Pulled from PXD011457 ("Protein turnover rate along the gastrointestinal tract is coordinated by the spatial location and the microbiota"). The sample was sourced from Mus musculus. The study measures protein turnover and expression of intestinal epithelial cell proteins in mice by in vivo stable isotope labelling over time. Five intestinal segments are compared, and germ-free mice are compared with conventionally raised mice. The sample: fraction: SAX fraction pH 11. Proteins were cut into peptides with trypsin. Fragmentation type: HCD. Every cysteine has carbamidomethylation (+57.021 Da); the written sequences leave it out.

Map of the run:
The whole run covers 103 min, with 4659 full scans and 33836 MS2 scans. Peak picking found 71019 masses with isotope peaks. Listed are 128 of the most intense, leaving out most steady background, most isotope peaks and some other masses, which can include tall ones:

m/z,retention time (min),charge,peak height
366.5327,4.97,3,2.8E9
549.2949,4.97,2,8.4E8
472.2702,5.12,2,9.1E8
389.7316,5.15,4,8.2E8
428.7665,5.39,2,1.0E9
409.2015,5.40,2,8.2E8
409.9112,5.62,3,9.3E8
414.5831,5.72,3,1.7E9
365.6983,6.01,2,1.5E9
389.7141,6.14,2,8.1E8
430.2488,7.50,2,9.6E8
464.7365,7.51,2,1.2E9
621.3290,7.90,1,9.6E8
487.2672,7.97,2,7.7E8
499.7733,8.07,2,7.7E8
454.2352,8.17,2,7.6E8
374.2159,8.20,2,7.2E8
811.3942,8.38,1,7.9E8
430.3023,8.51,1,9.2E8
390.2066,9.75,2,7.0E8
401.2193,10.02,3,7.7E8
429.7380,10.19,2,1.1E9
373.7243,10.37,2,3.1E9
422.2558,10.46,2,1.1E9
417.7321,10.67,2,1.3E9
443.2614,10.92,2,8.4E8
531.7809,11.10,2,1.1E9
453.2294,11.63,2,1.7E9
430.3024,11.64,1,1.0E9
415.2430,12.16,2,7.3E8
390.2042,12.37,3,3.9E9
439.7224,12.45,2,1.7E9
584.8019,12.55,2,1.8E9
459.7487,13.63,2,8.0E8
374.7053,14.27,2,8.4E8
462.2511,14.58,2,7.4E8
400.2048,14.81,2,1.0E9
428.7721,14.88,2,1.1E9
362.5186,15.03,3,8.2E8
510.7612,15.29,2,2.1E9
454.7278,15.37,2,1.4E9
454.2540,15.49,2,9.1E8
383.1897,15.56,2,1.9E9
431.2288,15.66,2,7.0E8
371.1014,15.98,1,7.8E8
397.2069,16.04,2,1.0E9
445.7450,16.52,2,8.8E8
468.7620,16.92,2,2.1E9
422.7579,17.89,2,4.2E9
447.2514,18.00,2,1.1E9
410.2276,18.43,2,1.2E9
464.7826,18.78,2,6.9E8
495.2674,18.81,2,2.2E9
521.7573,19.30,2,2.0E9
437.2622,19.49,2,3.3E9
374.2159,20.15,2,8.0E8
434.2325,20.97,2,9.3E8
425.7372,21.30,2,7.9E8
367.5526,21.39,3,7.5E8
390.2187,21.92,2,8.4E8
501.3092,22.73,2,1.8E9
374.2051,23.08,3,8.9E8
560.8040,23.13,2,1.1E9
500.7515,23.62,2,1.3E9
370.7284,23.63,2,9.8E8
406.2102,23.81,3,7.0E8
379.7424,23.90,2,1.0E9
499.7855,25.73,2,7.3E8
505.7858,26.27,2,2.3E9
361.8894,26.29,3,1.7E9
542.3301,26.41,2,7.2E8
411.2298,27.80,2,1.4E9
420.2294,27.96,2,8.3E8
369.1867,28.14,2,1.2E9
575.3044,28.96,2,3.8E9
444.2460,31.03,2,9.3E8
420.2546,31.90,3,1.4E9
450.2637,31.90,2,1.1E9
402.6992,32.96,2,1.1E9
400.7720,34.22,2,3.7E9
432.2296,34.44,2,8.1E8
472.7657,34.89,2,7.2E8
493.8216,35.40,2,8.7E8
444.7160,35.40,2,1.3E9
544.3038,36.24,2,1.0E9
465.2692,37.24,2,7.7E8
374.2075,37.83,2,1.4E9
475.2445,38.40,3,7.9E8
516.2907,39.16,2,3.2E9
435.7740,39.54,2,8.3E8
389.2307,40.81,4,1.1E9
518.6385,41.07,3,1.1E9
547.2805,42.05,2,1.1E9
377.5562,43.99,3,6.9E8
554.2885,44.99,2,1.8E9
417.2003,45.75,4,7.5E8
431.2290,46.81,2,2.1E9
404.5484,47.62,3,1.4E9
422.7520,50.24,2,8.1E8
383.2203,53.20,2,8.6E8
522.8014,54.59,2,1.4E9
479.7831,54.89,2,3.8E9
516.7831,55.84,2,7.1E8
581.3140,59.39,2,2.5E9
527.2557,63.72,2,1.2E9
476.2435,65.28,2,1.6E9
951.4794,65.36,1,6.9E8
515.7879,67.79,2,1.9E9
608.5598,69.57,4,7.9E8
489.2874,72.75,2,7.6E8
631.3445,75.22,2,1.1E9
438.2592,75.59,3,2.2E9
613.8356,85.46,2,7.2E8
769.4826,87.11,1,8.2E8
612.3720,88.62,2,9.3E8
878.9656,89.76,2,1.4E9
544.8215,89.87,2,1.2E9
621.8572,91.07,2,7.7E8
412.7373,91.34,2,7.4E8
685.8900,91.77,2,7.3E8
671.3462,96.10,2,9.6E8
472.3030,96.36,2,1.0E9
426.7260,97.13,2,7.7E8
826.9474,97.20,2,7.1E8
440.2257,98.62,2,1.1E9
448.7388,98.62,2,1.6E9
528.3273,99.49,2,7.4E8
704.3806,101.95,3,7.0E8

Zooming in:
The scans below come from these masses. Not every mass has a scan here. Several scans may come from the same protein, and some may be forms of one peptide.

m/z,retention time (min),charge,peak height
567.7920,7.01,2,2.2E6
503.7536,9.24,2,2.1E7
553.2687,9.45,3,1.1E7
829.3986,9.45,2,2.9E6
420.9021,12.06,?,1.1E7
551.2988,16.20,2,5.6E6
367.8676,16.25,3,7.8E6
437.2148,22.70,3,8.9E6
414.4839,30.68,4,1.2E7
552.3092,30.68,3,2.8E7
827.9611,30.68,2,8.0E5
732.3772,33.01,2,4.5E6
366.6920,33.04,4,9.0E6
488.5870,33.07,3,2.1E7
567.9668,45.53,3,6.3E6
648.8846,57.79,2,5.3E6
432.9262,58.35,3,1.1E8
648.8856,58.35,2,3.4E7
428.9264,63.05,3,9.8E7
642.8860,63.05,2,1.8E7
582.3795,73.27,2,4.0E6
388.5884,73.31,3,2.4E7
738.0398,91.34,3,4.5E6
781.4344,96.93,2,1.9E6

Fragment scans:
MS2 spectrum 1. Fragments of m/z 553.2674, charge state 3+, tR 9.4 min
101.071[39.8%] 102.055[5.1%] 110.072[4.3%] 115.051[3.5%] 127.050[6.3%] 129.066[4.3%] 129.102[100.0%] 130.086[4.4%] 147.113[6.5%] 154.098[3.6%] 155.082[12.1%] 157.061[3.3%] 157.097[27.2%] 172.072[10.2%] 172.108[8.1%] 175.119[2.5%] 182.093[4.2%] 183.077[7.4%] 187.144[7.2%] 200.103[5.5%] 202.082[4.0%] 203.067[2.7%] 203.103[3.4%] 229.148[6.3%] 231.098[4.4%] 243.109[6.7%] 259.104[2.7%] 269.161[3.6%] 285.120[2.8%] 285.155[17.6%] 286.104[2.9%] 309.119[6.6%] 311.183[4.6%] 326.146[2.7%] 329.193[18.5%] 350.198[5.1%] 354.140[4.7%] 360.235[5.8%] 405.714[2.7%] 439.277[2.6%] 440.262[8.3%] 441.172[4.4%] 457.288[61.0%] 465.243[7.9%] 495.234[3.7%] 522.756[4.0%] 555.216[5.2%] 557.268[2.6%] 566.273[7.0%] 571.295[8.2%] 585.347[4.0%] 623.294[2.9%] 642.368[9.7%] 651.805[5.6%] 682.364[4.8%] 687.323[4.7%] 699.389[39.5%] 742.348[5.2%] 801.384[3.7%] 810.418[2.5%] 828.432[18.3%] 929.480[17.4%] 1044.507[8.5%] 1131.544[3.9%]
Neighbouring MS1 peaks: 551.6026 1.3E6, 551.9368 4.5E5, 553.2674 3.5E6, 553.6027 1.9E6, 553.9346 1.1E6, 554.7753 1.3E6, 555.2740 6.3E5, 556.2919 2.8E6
Top candidate: GVQAGNSDTEGGQPGRK
Confidence in the match: almost certain, 99%
Protein: Apoptotic chromatin condensation inducer in the nucleus (Acin1, Q9JIX8)
Peak labels: 101.071 imm Q, 102.055 imm E, 115.051 internal GG, 129.066 internal AG, 129.102 a2, 130.086 y1-NH3, 147.113 y1, 155.082 internal PG, 157.097 b2, 172.072 internal GN, 172.108 y3-NH3++, 200.103 internal QA, 202.082 internal NS, 203.067 internal SD, 203.103 internal TE-CO, 229.148 y4++, 231.098 internal TE, 243.109 internal AGN, 259.104 internal GNS, 285.155 b3, 311.183 internal PGR, 350.198 y7++, 360.235 y3, 405.714 y8-H2O++, 439.277 y4-H2O, 440.262 y4-NH3, 457.288 y4, 465.243 y9++, 522.756 y10++, 557.268 y11-H2O++, 566.273 y11++, 585.347 y5, 623.294 y12++, 642.368 y6, 651.805 y13++, 682.364 y7-NH3, 687.323 y14++, 699.389 y7, 742.348 y15-H2O++, 810.418 y8-H2O, 828.432 y8, 929.480 y9, 1044.507 y10, 1131.544 y11

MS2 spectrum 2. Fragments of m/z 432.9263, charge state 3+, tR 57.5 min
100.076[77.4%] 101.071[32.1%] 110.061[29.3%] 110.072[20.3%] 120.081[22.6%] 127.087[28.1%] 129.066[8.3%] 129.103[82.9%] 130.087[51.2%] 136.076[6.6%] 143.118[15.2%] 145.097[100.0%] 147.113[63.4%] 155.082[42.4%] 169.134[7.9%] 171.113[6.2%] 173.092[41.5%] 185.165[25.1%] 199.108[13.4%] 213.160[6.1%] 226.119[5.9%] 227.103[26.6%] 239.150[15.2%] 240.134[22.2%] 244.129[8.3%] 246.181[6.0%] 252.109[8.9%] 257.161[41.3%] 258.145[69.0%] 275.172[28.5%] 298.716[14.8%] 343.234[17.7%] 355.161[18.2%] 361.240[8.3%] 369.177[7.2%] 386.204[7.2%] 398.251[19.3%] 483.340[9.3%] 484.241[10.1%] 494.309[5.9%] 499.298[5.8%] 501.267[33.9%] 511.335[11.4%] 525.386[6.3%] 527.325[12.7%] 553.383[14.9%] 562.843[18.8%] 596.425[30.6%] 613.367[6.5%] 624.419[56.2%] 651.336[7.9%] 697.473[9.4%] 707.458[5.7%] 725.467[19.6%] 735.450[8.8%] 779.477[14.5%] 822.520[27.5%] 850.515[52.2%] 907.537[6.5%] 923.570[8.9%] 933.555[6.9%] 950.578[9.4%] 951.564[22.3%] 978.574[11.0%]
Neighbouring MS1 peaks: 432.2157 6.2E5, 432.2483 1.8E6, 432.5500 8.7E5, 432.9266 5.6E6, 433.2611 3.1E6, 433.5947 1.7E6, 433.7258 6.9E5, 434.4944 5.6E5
Top candidate: ATAGLRLLPEQK
Confidence in the match: almost certain, 99%
Protein: Ectonucleoside triphosphate diphosphohydrolase 5 (Entpd5, Q9WUZ9)
Peak labels: 101.071 imm Q, 129.103 y1-H2O, 130.087 y1-NH3, 145.097 a2, 147.113 y1, 155.082 b2-H2O, 173.092 b2, 226.119 b3-H2O, 244.129 b3, 257.161 y2-H2O, 258.145 y2-NH3, 275.172 y2, 355.161 internal PEQ, 386.204 y3-H2O, 398.251 internal AGLR, 484.241 y4-NH3, 501.267 y4, 527.325 y9++, 562.843 y10++, 613.367 y11++, 779.477 b8-NH3

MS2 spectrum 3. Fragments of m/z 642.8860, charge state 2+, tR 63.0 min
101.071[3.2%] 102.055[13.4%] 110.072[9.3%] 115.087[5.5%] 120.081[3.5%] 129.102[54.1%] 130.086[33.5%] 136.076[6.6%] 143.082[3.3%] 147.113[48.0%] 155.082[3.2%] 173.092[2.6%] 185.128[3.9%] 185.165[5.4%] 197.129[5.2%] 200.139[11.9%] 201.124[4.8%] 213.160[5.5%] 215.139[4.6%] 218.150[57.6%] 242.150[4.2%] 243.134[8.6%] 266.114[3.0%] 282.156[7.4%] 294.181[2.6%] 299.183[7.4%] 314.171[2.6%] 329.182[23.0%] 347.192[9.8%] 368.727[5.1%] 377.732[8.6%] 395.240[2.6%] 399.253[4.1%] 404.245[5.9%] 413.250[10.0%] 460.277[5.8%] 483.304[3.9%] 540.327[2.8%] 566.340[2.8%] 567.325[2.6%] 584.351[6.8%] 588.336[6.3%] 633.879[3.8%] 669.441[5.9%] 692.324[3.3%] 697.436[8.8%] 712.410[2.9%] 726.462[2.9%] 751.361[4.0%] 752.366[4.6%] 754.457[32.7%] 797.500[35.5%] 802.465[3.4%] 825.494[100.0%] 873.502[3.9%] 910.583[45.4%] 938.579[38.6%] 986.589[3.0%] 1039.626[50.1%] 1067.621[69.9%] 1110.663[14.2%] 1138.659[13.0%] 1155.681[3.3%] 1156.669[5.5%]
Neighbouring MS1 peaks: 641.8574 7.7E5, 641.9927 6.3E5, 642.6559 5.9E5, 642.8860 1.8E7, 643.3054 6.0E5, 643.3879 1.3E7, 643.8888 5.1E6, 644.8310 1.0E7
Top candidate: AARLATLGALEAK
Confidence in the match: almost certain, 99%
Protein: Ectonucleoside triphosphate diphosphohydrolase 5 (Entpd5, Q9WUZ9)
Peak labels: 102.055 imm E, 115.087 a2, 129.102 y1-H2O, 130.086 y1-NH3, 143.082 b2, 147.113 y1, 155.082 internal AT-H2O, 173.092 internal AT, 185.128 internal LA, 197.129 internal TL-H2O, 200.139 y2-H2O, 201.124 y2-NH3, 215.139 internal TL, 218.150 y2, 242.150 internal LGA, 243.134 internal LE, 282.156 b3-NH3, 299.183 b3, 314.171 internal ALE, 329.182 y3-H2O, 347.192 y3, 368.727 b8-H2O++, 377.732 b8++, 395.240 b4-NH3, 404.245 b9-H2O++, 413.250 b9++, 460.277 y4, 483.304 b5, 566.340 b6-H2O, 567.325 b6-NH3, 584.351 b6, 588.336 y6, 633.879 precursor-H2O++, 669.441 a7, 697.436 b7, 726.462 a8, 754.457 b8, 797.500 a9, 802.465 y8, 825.494 b9, 873.502 y9, 910.583 a10, 938.579 b10, 986.589 y10, 1039.626 a11, 1067.621 b11, 1110.663 a12, 1138.659 b12

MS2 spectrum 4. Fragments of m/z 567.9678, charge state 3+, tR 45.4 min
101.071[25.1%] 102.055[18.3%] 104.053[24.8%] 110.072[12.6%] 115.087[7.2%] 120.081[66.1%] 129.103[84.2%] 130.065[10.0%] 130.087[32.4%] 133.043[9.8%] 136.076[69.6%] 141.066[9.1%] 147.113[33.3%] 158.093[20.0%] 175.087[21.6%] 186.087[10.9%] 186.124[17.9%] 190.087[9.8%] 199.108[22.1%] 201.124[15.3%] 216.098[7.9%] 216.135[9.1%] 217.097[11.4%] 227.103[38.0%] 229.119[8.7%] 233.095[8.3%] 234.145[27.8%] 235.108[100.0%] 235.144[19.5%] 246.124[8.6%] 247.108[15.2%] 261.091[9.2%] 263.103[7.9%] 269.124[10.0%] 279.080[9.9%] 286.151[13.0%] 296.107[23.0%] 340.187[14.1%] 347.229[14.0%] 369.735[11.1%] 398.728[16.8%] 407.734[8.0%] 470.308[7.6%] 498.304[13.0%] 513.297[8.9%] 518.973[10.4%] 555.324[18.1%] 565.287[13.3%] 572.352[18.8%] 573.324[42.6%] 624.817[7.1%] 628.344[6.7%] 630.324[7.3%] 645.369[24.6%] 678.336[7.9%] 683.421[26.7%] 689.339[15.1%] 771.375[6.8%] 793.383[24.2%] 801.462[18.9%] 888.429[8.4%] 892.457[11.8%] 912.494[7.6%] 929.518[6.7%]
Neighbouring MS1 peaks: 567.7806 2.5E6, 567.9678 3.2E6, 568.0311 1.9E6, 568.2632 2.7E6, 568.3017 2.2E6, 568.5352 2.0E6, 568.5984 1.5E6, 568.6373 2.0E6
Top candidate: ERIVGKMEADPELSK
Confidence in the match: almost certain, 99%
Protein: U5 small nuclear ribonucleoprotein 200 kDa helicase (Snrnp200, Q6P4T2)
Peak labels: 102.055 a1, 104.053 imm M, 129.103 y1-H2O, 130.087 y1-NH3, 147.113 y1, 216.135 y2-H2O, 234.145 y2, 269.124 b2-NH3, 286.151 b2, 340.187 internal PEL, 347.229 y3, 398.728 b7-H2O++, 407.734 b7++, 470.308 a4, 498.304 b4, 555.324 b5, 565.287 b10++, 573.324 y5, 678.336 b12++, 683.421 b6, 888.429 y8

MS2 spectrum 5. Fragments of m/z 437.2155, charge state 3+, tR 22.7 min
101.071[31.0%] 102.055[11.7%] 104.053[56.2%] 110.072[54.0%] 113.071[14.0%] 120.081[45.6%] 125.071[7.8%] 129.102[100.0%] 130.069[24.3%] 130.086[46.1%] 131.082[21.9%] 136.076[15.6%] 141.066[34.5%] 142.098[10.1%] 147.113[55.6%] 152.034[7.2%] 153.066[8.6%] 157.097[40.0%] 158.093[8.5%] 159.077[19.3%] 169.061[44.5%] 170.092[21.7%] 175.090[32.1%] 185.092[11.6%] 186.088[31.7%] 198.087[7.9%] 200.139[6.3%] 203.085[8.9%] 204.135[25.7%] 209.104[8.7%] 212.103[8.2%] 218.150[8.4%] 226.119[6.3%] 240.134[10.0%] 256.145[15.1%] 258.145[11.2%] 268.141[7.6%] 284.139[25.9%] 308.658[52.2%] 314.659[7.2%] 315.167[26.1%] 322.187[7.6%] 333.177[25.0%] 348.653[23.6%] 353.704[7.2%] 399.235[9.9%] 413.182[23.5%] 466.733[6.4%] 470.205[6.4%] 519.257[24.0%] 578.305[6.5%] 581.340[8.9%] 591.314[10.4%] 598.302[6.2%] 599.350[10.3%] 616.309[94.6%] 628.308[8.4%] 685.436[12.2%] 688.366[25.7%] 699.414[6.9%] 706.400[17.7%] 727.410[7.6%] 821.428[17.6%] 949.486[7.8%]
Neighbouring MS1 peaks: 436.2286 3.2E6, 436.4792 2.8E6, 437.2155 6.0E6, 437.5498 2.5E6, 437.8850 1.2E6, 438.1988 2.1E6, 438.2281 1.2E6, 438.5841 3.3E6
Top candidate: MASAQDARFGQK
Confidence in the match: almost certain, 99%
Protein: Ras-related protein Rab-3C (Rab3c, P62823)
Peak labels: 101.071 imm Q, 104.053 imm M, 120.081 imm F, 129.102 y1-H2O, 130.086 y1-NH3, 147.113 y1, 175.090 a2, 203.085 b2, 240.134 y4++, 258.145 y2-NH3, 315.167 y3-NH3, 353.704 y6++, 466.733 y8-NH3++, 706.400 y6, 821.428 y7, 949.486 y8

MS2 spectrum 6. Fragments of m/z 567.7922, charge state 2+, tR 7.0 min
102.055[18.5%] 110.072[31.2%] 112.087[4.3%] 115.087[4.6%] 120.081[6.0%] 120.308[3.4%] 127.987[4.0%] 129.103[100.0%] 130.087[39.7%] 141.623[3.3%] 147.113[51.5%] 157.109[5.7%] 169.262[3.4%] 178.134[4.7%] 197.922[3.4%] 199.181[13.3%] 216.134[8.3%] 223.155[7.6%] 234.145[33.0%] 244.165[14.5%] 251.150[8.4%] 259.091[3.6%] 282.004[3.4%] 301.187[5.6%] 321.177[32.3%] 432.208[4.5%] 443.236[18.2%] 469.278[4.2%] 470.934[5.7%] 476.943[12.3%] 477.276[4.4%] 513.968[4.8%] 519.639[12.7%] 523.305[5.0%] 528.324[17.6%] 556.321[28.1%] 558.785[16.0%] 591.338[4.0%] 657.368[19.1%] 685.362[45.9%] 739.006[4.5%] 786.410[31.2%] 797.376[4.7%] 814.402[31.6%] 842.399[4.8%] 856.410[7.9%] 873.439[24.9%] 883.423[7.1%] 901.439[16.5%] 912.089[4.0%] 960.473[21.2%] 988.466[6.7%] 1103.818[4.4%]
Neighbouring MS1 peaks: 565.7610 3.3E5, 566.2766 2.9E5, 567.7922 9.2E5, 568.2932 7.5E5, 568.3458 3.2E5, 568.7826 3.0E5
Top candidate: RGTQLEESSK
Confidence in the match: almost certain, 99%
Protein: Ras association (RalGDS/AF-6) and pleckstrin homology domains 1 (Raph1, F2Z3U3)
Peak labels: 102.055 imm E, 112.087 imm R-NH3, 129.103 y1-H2O, 130.087 y1-NH3, 147.113 y1, 216.134 y2-H2O, 234.145 y2, 259.091 internal EE, 321.177 y3, 432.208 y4-H2O, 443.236 b4, 528.324 a5, 556.321 b5, 558.785 precursor-H2O++, 657.368 a6, 685.362 b6, 786.410 a7, 797.376 b7-NH3, 814.402 b7, 873.439 a8, 883.423 b8-H2O, 901.439 b8, 960.473 a9, 988.466 b9

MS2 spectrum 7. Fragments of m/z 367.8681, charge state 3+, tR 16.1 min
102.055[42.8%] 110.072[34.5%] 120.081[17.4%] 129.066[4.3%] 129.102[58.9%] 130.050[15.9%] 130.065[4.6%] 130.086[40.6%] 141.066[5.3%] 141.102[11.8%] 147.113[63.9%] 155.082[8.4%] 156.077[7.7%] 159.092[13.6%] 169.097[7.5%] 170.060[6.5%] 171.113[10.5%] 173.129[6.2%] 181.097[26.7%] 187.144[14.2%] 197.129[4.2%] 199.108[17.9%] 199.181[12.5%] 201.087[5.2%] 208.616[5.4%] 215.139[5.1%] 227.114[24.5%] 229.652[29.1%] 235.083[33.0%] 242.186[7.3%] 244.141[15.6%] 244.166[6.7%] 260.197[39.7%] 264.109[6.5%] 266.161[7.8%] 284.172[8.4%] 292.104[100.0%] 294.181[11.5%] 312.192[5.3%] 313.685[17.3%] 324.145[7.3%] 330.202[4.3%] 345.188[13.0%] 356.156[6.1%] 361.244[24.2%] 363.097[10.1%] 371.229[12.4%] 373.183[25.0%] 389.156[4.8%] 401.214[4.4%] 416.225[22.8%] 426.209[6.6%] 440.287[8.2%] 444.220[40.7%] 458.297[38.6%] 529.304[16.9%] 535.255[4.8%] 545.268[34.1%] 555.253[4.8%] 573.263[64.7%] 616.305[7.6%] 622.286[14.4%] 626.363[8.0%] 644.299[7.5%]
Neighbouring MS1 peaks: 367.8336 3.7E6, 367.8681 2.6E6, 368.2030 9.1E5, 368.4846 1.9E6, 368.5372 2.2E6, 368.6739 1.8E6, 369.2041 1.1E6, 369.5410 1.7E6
Top candidate: SREAEAPTLK
Confidence in the match: almost certain, 99%
Protein: Apoptotic chromatin condensation inducer in the nucleus (Acin1, Q9JIX8)
Peak labels: 102.055 imm E, 129.102 y1-H2O, 130.086 y1-NH3, 147.113 y1, 227.114 b2-NH3, 229.652 y4++, 242.186 y2-H2O, 244.141 b2, 260.197 y2, 294.181 internal PTL-H2O, 312.192 internal PTL, 345.188 a3, 356.156 b3-NH3, 361.244 y3, 373.183 b3, 416.225 a4, 426.209 b4-H2O, 440.287 y4-H2O, 444.220 b4, 458.297 y4, 545.268 a5, 555.253 b5-H2O, 573.263 b5, 616.305 a6, 644.299 b6

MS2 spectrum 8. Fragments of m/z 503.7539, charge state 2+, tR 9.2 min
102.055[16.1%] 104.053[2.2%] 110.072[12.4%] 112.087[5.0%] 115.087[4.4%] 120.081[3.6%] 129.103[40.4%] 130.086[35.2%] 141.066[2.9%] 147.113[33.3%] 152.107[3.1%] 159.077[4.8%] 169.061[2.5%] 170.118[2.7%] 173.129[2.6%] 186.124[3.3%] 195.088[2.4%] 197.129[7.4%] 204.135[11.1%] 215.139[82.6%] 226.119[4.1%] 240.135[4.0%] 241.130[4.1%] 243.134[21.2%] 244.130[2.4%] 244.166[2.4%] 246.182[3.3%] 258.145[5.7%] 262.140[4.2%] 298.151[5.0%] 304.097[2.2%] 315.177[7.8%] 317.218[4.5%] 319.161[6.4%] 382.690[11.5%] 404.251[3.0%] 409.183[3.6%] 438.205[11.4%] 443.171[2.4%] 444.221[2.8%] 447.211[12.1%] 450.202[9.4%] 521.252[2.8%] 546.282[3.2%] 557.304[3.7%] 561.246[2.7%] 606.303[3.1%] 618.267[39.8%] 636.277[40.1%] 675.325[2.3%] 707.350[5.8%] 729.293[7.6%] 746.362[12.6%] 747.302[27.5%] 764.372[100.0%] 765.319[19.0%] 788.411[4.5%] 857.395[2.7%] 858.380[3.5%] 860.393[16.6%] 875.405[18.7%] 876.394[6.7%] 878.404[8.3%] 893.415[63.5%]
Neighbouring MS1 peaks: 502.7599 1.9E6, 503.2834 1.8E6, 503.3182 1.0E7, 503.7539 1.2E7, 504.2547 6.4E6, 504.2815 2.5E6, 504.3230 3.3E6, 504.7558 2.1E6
Top candidate: LEGTRMGDK
Confidence in the match: almost certain, 99%
Protein: U5 small nuclear ribonucleoprotein 200 kDa helicase (Snrnp200, Q6P4T2)
Peak labels: 102.055 imm E, 104.053 imm M, 112.087 imm R-NH3, 129.103 y1-H2O, 130.086 y1-NH3, 141.066 internal GT-H2O, 147.113 y1, 159.077 internal GT, 215.139 a2, 243.134 b2, 244.130 y2-H2O, 262.140 y2, 304.097 internal MGD, 315.177 internal GTR, 319.161 y3, 382.690 y7++, 438.205 y8-H2O++, 444.221 internal EGTR, 447.211 y8++, 450.202 y4, 557.304 b5, 606.303 y5, 707.350 y6, 746.362 y7-H2O, 764.372 y7, 860.393 b8, 875.405 y8-H2O, 876.394 y8-NH3, 893.415 y8

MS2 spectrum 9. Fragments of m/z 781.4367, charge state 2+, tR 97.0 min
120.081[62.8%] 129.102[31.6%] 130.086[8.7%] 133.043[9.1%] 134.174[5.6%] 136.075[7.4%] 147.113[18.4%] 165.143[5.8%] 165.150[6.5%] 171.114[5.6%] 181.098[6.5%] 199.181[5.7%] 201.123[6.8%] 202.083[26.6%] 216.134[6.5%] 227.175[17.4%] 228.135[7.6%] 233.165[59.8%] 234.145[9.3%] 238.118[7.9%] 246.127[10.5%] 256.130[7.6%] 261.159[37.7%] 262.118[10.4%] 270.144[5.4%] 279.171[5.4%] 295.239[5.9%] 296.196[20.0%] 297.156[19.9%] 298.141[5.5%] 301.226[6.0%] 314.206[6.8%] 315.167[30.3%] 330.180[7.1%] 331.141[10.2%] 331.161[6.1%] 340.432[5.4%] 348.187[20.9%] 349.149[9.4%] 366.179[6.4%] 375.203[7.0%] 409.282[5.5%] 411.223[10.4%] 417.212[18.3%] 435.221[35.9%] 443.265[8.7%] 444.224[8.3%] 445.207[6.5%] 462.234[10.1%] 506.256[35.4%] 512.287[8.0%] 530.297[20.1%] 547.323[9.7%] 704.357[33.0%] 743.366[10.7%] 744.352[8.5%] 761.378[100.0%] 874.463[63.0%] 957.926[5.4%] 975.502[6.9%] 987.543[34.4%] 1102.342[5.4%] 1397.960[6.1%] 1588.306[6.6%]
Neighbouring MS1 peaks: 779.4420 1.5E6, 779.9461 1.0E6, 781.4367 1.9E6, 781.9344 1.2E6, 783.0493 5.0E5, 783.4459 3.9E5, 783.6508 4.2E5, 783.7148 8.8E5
Top candidate: LFNSLLLGPTASNSK
Confidence in the match: almost certain, 99%
Protein: Lysine-specific demethylase 3B (Kdm3b, Q6ZPY7)
Peak labels: 120.081 imm F, 129.102 y1-H2O, 130.086 y1-NH3, 147.113 y1, 171.114 internal LG, 199.181 internal LL-CO, 201.123 internal SL, 202.083 internal NS, 216.134 y2-H2O, 227.175 internal LL, 233.165 a2, 234.145 y2, 238.118 internal GPT-H2O, 256.130 internal GPT, 261.159 b2, 262.118 internal FN, 270.144 internal PTA, 296.196 internal SLL-H2O, 297.156 internal NSL-H2O, 314.206 internal SLL, 315.167 internal NSL, 330.180 y3-H2O, 331.141 internal FNS-H2O, 331.161 y3-NH3, 348.187 y3, 349.149 internal FNS, 375.203 b3, 417.212 y4-H2O, 435.221 y4, 444.224 b4-H2O, 445.207 b4-NH3, 462.234 b4, 506.256 y5, 704.357 y7, 743.366 y8-H2O, 744.352 y8-NH3, 761.378 y8, 874.463 y9, 987.543 y10

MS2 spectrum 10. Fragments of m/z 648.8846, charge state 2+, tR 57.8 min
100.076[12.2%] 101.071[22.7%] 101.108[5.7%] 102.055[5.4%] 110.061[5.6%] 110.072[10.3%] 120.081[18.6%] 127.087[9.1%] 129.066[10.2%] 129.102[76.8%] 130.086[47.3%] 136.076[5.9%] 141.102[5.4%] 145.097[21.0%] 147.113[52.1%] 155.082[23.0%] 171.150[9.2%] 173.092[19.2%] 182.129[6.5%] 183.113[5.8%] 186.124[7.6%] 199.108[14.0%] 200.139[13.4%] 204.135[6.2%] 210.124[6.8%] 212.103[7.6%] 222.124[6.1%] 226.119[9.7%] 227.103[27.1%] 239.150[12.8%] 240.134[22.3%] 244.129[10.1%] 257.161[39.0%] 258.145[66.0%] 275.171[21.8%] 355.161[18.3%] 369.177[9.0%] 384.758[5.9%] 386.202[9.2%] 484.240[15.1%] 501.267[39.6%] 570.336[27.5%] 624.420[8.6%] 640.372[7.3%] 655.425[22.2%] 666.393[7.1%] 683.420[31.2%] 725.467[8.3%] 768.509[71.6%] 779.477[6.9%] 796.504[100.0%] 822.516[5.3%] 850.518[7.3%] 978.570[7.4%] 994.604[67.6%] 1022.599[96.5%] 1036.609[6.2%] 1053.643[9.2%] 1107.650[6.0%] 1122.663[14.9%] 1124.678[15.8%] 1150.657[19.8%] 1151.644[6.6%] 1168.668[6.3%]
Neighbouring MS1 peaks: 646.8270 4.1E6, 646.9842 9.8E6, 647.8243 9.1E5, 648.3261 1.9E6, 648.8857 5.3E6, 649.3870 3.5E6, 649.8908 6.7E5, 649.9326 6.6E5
The same neutral mass as scan 2, at another charge and at about the same time. The peaks in common include scan 2's b2, b3, y1, y2 and y4.
Top candidate: ATAGLRLLPEQK
Confidence in the match: almost certain, 99%
Protein: Ectonucleoside triphosphate diphosphohydrolase 5 (Entpd5, Q9WUZ9)
Peak labels: 101.071 imm Q, 101.108 imm K, 102.055 imm E, 129.066 internal AG, 129.102 y1-H2O, 130.086 y1-NH3, 145.097 a2, 147.113 y1, 155.082 b2-H2O, 173.092 b2, 199.108 internal PE-CO, 226.119 b3-H2O, 227.103 internal PE, 244.129 b3, 257.161 y2-H2O, 258.145 y2-NH3, 275.171 y2, 355.161 internal PEQ, 386.202 y3-H2O, 484.240 y4-NH3, 501.267 y4, 570.336 b6, 640.372 precursor-NH3++, 655.425 a7, 666.393 b7-NH3, 683.420 b7, 768.509 a8, 779.477 b8-NH3, 796.504 b8, 994.604 a10, 1022.599 b10, 1036.609 y9-NH3, 1053.643 y9, 1107.650 y10-NH3, 1122.663 a11, 1124.678 y10, 1150.657 b11

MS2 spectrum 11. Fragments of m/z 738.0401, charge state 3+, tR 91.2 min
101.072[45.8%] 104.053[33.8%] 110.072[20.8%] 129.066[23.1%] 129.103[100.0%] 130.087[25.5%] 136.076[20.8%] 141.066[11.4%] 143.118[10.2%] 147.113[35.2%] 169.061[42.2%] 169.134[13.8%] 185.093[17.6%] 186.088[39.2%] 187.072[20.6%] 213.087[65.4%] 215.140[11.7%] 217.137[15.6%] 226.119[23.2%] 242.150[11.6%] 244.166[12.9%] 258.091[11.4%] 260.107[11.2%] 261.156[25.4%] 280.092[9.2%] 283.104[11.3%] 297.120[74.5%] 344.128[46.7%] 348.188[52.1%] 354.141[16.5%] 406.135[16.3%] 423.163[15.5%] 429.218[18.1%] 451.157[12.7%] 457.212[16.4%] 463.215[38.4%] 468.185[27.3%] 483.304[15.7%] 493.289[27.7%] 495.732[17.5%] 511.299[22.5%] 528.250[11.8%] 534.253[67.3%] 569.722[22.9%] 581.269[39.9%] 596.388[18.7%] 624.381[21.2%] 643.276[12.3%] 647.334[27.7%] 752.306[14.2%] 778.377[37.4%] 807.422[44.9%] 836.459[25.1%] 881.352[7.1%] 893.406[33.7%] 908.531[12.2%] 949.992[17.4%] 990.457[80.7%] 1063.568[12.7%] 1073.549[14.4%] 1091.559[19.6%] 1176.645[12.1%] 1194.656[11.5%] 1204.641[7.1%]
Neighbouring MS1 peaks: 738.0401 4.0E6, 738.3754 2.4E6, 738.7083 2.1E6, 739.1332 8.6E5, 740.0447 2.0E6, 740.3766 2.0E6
Top candidate: EGQGNLPVRGTIPDMIADSNK
Confidence in the match: almost certain, 99%
Protein: NEDD8-activating enzyme E1 regulatory subunit (Nae1, Q8VBW6)
Peak labels: 101.072 imm Q, 104.053 imm M, 129.103 y1-H2O, 130.087 y1-NH3, 147.113 y1, 169.061 b2-H2O, 185.093 internal PD-CO, 186.088 internal GQ, 187.072 b2, 213.087 internal PD, 215.140 internal TI, 261.156 y2, 297.120 b3-H2O, 344.128 internal PDM, 348.188 y3, 354.141 b4-H2O, 457.212 internal IPDM, 463.215 y4, 468.185 b5-H2O, 495.732 y9++, 511.299 internal PVRGT, 528.250 internal PDMIA, 534.253 y5, 581.269 b6-H2O, 624.381 internal PVRGTI, 643.276 internal PDMIAD, 647.334 y6, 778.377 y7, 807.422 y15++, 893.406 y8, 990.457 y9, 1091.559 b11-H2O, 1204.641 b12-H2O

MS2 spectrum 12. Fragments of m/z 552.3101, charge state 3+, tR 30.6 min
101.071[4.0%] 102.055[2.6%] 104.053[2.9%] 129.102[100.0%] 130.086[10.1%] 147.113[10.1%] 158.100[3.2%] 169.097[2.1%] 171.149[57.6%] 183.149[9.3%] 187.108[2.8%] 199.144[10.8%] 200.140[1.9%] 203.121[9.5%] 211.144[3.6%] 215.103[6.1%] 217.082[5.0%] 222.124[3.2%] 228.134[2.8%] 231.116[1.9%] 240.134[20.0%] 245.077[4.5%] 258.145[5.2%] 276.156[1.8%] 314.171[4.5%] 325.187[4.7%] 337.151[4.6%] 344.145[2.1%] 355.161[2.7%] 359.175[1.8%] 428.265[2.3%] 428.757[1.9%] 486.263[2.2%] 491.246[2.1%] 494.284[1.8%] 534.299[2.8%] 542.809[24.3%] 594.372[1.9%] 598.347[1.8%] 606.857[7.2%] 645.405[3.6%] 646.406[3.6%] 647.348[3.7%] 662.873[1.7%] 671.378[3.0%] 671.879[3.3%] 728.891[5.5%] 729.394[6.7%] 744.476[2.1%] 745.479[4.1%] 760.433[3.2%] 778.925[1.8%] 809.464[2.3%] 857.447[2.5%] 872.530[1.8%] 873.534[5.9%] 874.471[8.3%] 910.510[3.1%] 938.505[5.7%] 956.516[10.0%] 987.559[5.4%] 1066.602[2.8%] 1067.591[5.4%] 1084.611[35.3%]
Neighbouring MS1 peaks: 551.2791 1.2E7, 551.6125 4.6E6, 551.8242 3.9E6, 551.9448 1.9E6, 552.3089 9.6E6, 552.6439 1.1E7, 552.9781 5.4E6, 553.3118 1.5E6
Top candidate: VVDEKPLNIRSQEK
Confidence in the match: almost certain, 99%
Protein: Apoptotic chromatin condensation inducer in the nucleus (Acin1, Q9JIX8)
Peak labels: 101.071 imm Q, 102.055 imm E, 129.102 y1-H2O, 130.086 y1-NH3, 147.113 y1, 171.149 a2, 183.149 internal PL-CO, 187.108 internal VD-CO, 199.144 b2, 200.140 internal LN-CO, 211.144 internal PL, 215.103 internal VD, 217.082 internal DE-CO, 228.134 internal LN, 245.077 internal DE, 258.145 y2-H2O, 276.156 y2, 314.171 b3, 325.187 internal PLN, 344.145 internal VDE, 486.263 y12+++, 491.246 y4, 494.284 y8++, 534.299 y9-NH3++, 542.809 y9++, 594.372 internal PLNIR, 598.347 y10-NH3++, 606.857 y10++, 647.348 y5, 671.378 y11++, 671.879 y11++ isotope, 728.891 y12++, 729.394 y12++ isotope, 760.433 y6, 857.447 y7-NH3, 874.471 y7, 987.559 y8, 1066.602 y9-H2O, 1067.591 y9-NH3, 1084.611 y9

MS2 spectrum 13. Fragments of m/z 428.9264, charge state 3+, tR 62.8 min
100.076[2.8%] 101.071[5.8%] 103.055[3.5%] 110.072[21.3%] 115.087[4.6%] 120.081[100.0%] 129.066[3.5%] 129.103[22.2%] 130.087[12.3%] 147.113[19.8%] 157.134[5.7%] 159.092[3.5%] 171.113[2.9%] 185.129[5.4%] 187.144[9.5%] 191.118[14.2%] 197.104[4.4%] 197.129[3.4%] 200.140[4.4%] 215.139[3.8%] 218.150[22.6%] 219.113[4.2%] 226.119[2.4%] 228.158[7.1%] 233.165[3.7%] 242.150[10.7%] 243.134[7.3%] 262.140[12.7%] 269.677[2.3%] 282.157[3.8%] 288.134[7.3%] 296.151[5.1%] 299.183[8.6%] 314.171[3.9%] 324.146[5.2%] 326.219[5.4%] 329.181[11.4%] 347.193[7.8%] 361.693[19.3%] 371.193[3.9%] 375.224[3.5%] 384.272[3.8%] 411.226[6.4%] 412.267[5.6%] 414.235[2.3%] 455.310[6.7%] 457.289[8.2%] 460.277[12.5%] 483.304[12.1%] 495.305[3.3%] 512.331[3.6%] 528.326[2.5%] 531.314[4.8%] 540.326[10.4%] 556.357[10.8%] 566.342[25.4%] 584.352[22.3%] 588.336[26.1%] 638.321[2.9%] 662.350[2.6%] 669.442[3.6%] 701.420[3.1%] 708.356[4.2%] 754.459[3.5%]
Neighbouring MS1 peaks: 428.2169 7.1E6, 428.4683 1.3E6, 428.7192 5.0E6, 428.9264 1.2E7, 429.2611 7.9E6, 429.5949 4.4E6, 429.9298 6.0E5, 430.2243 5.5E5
Same neutral mass as scan 3, at another charge and at about the same time. The peaks in common include that scan's b5, b6, b8, y1, y2, y3, y4 and y6.
Top candidate: AARLATLGALEAK
Confidence in the match: almost certain, 99%
Protein: Ectonucleoside triphosphate diphosphohydrolase 5 (Entpd5, Q9WUZ9)
Peak labels: 115.087 a2, 129.103 y1-H2O, 130.087 y1-NH3, 147.113 y1, 200.140 y2-H2O, 218.150 y2, 242.150 internal LGA, 282.157 b3-NH3, 299.183 b3, 314.171 internal ALE, 329.181 y3-H2O, 347.193 y3, 371.193 internal GALE, 384.272 a4, 412.267 b4, 455.310 a5, 460.277 y4, 483.304 b5, 531.314 y5, 556.357 a6, 566.342 b6-H2O, 584.352 b6, 588.336 y6, 701.420 y7, 754.459 b8

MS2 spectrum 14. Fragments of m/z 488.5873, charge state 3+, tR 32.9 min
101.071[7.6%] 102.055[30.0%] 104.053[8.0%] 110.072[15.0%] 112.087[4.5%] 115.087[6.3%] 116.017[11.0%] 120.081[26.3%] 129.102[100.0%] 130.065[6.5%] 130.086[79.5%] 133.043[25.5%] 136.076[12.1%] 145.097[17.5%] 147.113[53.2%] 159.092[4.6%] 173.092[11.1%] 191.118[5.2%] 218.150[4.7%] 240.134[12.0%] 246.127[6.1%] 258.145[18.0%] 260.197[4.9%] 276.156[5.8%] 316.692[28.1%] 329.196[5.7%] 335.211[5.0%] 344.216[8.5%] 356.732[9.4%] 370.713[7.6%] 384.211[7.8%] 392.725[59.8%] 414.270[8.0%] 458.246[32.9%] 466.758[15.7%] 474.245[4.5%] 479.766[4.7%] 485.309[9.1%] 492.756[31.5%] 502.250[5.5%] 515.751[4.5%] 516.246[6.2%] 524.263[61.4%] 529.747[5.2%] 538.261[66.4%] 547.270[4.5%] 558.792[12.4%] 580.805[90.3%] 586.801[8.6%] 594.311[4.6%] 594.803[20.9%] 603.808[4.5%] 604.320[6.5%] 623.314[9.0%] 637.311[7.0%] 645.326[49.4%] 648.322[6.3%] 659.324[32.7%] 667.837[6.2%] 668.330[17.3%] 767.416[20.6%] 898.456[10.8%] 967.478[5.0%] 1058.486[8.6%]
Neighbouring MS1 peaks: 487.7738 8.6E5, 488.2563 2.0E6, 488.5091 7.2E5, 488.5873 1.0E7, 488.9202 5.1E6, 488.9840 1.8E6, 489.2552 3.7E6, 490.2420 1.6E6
Top candidate: TARAIRDMCLEK
Confidence in the match: almost certain, 99%
Protein: U5 small nuclear ribonucleoprotein 200 kDa helicase (Snrnp200, Q6P4T2)
Peak labels: 102.055 imm E, 104.053 imm M, 112.087 imm R-NH3, 129.102 y1-H2O, 130.086 y1-NH3, 133.043 imm C(cam), 145.097 a2, 147.113 y1, 173.092 b2, 258.145 y2-H2O, 276.156 y2, 329.196 b3, 335.211 b6++, 384.211 b7-NH3++, 392.725 b7++, 458.246 b8++, 529.747 b9-NH3++, 538.261 b9++, 594.803 b10++, 659.324 b11++, 767.416 b7-NH3, 898.456 b8-NH3, 1058.486 b9-NH3

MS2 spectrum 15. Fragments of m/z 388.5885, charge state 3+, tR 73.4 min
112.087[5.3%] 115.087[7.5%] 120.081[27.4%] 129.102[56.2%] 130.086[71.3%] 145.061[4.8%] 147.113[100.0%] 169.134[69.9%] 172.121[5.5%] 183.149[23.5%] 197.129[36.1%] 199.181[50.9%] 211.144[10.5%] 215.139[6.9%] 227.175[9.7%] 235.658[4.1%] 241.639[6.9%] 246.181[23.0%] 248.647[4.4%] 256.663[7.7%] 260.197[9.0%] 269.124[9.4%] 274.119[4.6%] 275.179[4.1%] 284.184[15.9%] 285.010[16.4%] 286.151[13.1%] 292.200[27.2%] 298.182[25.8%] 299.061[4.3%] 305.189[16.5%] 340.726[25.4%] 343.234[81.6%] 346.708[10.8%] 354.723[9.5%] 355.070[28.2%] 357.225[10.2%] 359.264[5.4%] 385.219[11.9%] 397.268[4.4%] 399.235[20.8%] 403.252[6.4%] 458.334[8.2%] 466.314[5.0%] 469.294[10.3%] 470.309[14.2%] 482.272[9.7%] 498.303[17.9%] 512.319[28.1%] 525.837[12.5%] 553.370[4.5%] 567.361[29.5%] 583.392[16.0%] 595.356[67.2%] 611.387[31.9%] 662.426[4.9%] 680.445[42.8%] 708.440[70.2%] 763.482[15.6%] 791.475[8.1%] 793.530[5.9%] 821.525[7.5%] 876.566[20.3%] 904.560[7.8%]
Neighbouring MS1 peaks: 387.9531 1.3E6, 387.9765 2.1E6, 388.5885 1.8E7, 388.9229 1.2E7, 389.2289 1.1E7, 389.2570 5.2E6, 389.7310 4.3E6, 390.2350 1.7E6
Top candidate: LLERVPIPVK
Confidence in the match: almost certain, 99%
Protein: U5 small nuclear ribonucleoprotein 200 kDa helicase (Snrnp200, Q6P4T2)
Peak labels: 112.087 imm R-NH3, 129.102 y1-H2O, 130.086 y1-NH3, 147.113 y1, 172.121 y3++, 199.181 a2, 227.175 b2, 246.181 y2, 256.663 b4++, 343.234 y3, 354.723 b6++, 385.219 internal ERV, 399.235 internal LER, 466.314 internal RVPI, 469.294 y8++, 482.272 internal ERVP, 498.303 internal LERV, 512.319 b4, 525.837 y9++, 553.370 y5, 583.392 a5, 611.387 b5, 680.445 a6, 708.440 b6, 793.530 a7, 821.525 b7

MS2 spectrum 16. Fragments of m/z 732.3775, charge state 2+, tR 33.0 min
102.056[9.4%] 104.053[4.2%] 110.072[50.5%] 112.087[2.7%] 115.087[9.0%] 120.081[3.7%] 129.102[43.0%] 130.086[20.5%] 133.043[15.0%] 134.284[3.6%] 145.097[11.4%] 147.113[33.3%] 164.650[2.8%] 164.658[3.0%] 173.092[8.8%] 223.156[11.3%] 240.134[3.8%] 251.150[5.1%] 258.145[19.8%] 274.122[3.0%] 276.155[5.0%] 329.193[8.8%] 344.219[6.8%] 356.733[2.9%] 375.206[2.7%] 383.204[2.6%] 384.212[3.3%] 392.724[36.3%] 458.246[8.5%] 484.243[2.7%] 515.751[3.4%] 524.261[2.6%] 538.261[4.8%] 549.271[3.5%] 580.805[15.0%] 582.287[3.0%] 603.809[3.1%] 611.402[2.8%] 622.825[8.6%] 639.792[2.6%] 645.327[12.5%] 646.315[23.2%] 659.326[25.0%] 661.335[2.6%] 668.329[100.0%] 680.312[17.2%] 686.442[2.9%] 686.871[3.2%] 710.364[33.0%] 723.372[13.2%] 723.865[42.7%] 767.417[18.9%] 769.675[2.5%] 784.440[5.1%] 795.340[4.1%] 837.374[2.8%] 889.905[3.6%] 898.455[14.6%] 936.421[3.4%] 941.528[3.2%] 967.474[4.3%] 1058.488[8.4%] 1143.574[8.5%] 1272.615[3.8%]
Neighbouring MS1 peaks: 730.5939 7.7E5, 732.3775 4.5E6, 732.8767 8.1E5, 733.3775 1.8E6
The same neutral mass as scan 14, in a different charge state and at about the same time. Recurring here: scan 14's b2, b3, b7++, b8++, b9++, b11++, y1 and y2.
Top candidate: TARAIRDMCLEK
Confidence in the match: almost certain, 99%
Protein: U5 small nuclear ribonucleoprotein 200 kDa helicase (Snrnp200, Q6P4T2)
Peak labels: 102.056 imm E, 104.053 imm M, 112.087 imm R-NH3, 129.102 y1-H2O, 130.086 y1-NH3, 133.043 imm C(cam), 145.097 a2, 147.113 y1, 173.092 b2, 258.145 y2-H2O, 274.122 internal CL, 276.155 y2, 329.193 b3, 383.204 b4-NH3, 384.212 b7-NH3++, 392.724 b7++, 458.246 b8++, 538.261 b9++, 549.271 y4, 659.326 b11++, 680.312 y5, 723.372 precursor-H2O++, 723.865 precursor-NH3++, 767.417 b7-NH3, 784.440 b7, 795.340 y6, 898.455 b8-NH3, 1058.488 b9-NH3

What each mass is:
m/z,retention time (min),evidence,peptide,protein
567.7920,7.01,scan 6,RGTQLEESSK,Raph1
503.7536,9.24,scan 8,LEGTRMGDK,Snrnp200
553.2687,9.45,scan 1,GVQAGNSDTEGGQPGRK,Acin1
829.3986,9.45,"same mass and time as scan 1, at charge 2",GVQAGNSDTEGGQPGRK,Acin1
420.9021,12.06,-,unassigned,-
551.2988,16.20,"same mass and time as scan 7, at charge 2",SREAEAPTLK,Acin1
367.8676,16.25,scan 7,SREAEAPTLK,Acin1
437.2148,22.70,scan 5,MASAQDARFGQK,Rab3c
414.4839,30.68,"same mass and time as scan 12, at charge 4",VVDEKPLNIRSQEK,Acin1
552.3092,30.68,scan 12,VVDEKPLNIRSQEK,Acin1
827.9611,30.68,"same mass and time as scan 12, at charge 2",VVDEKPLNIRSQEK,Acin1
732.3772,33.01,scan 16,TARAIRDMCLEK,Snrnp200
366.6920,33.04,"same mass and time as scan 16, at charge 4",TARAIRDMCLEK,Snrnp200
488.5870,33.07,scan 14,TARAIRDMCLEK,Snrnp200
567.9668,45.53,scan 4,ERIVGKMEADPELSK,Snrnp200
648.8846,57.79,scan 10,ATAGLRLLPEQK,Entpd5
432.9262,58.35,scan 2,ATAGLRLLPEQK,Entpd5
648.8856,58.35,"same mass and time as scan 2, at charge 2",ATAGLRLLPEQK,Entpd5
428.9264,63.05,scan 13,AARLATLGALEAK,Entpd5
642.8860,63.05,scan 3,AARLATLGALEAK,Entpd5
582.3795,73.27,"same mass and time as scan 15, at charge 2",LLERVPIPVK,Snrnp200
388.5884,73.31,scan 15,LLERVPIPVK,Snrnp200
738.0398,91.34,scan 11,EGQGNLPVRGTIPDMIADSNK,Nae1
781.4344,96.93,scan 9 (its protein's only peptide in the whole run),LFNSLLLGPTASNSK,Kdm3b (rests on one peptide)

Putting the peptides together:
- Scans 1, 7 and 12: 3 peptides of Apoptotic chromatin condensation inducer in the nucleus (Acin1, Q9JIX8). These scans cover residues 295-304, 322-335 and 832-848 of its 1338 residues.
- Scans 2, 3, 10 and 13: 2 peptides of Ectonucleoside triphosphate diphosphohydrolase 5 (Entpd5, Q9WUZ9). These scans cover residues 128-139 and 248-260 of its 427 residues.
- Scans 4, 8, 14, 15 and 16: 4 peptides of U5 small nuclear ribonucleoprotein 200 kDa helicase (Snrnp200, Q6P4T2). These scans cover residues 47-55, 344-358, 734-745 and 1040-1049 of its 2136 residues.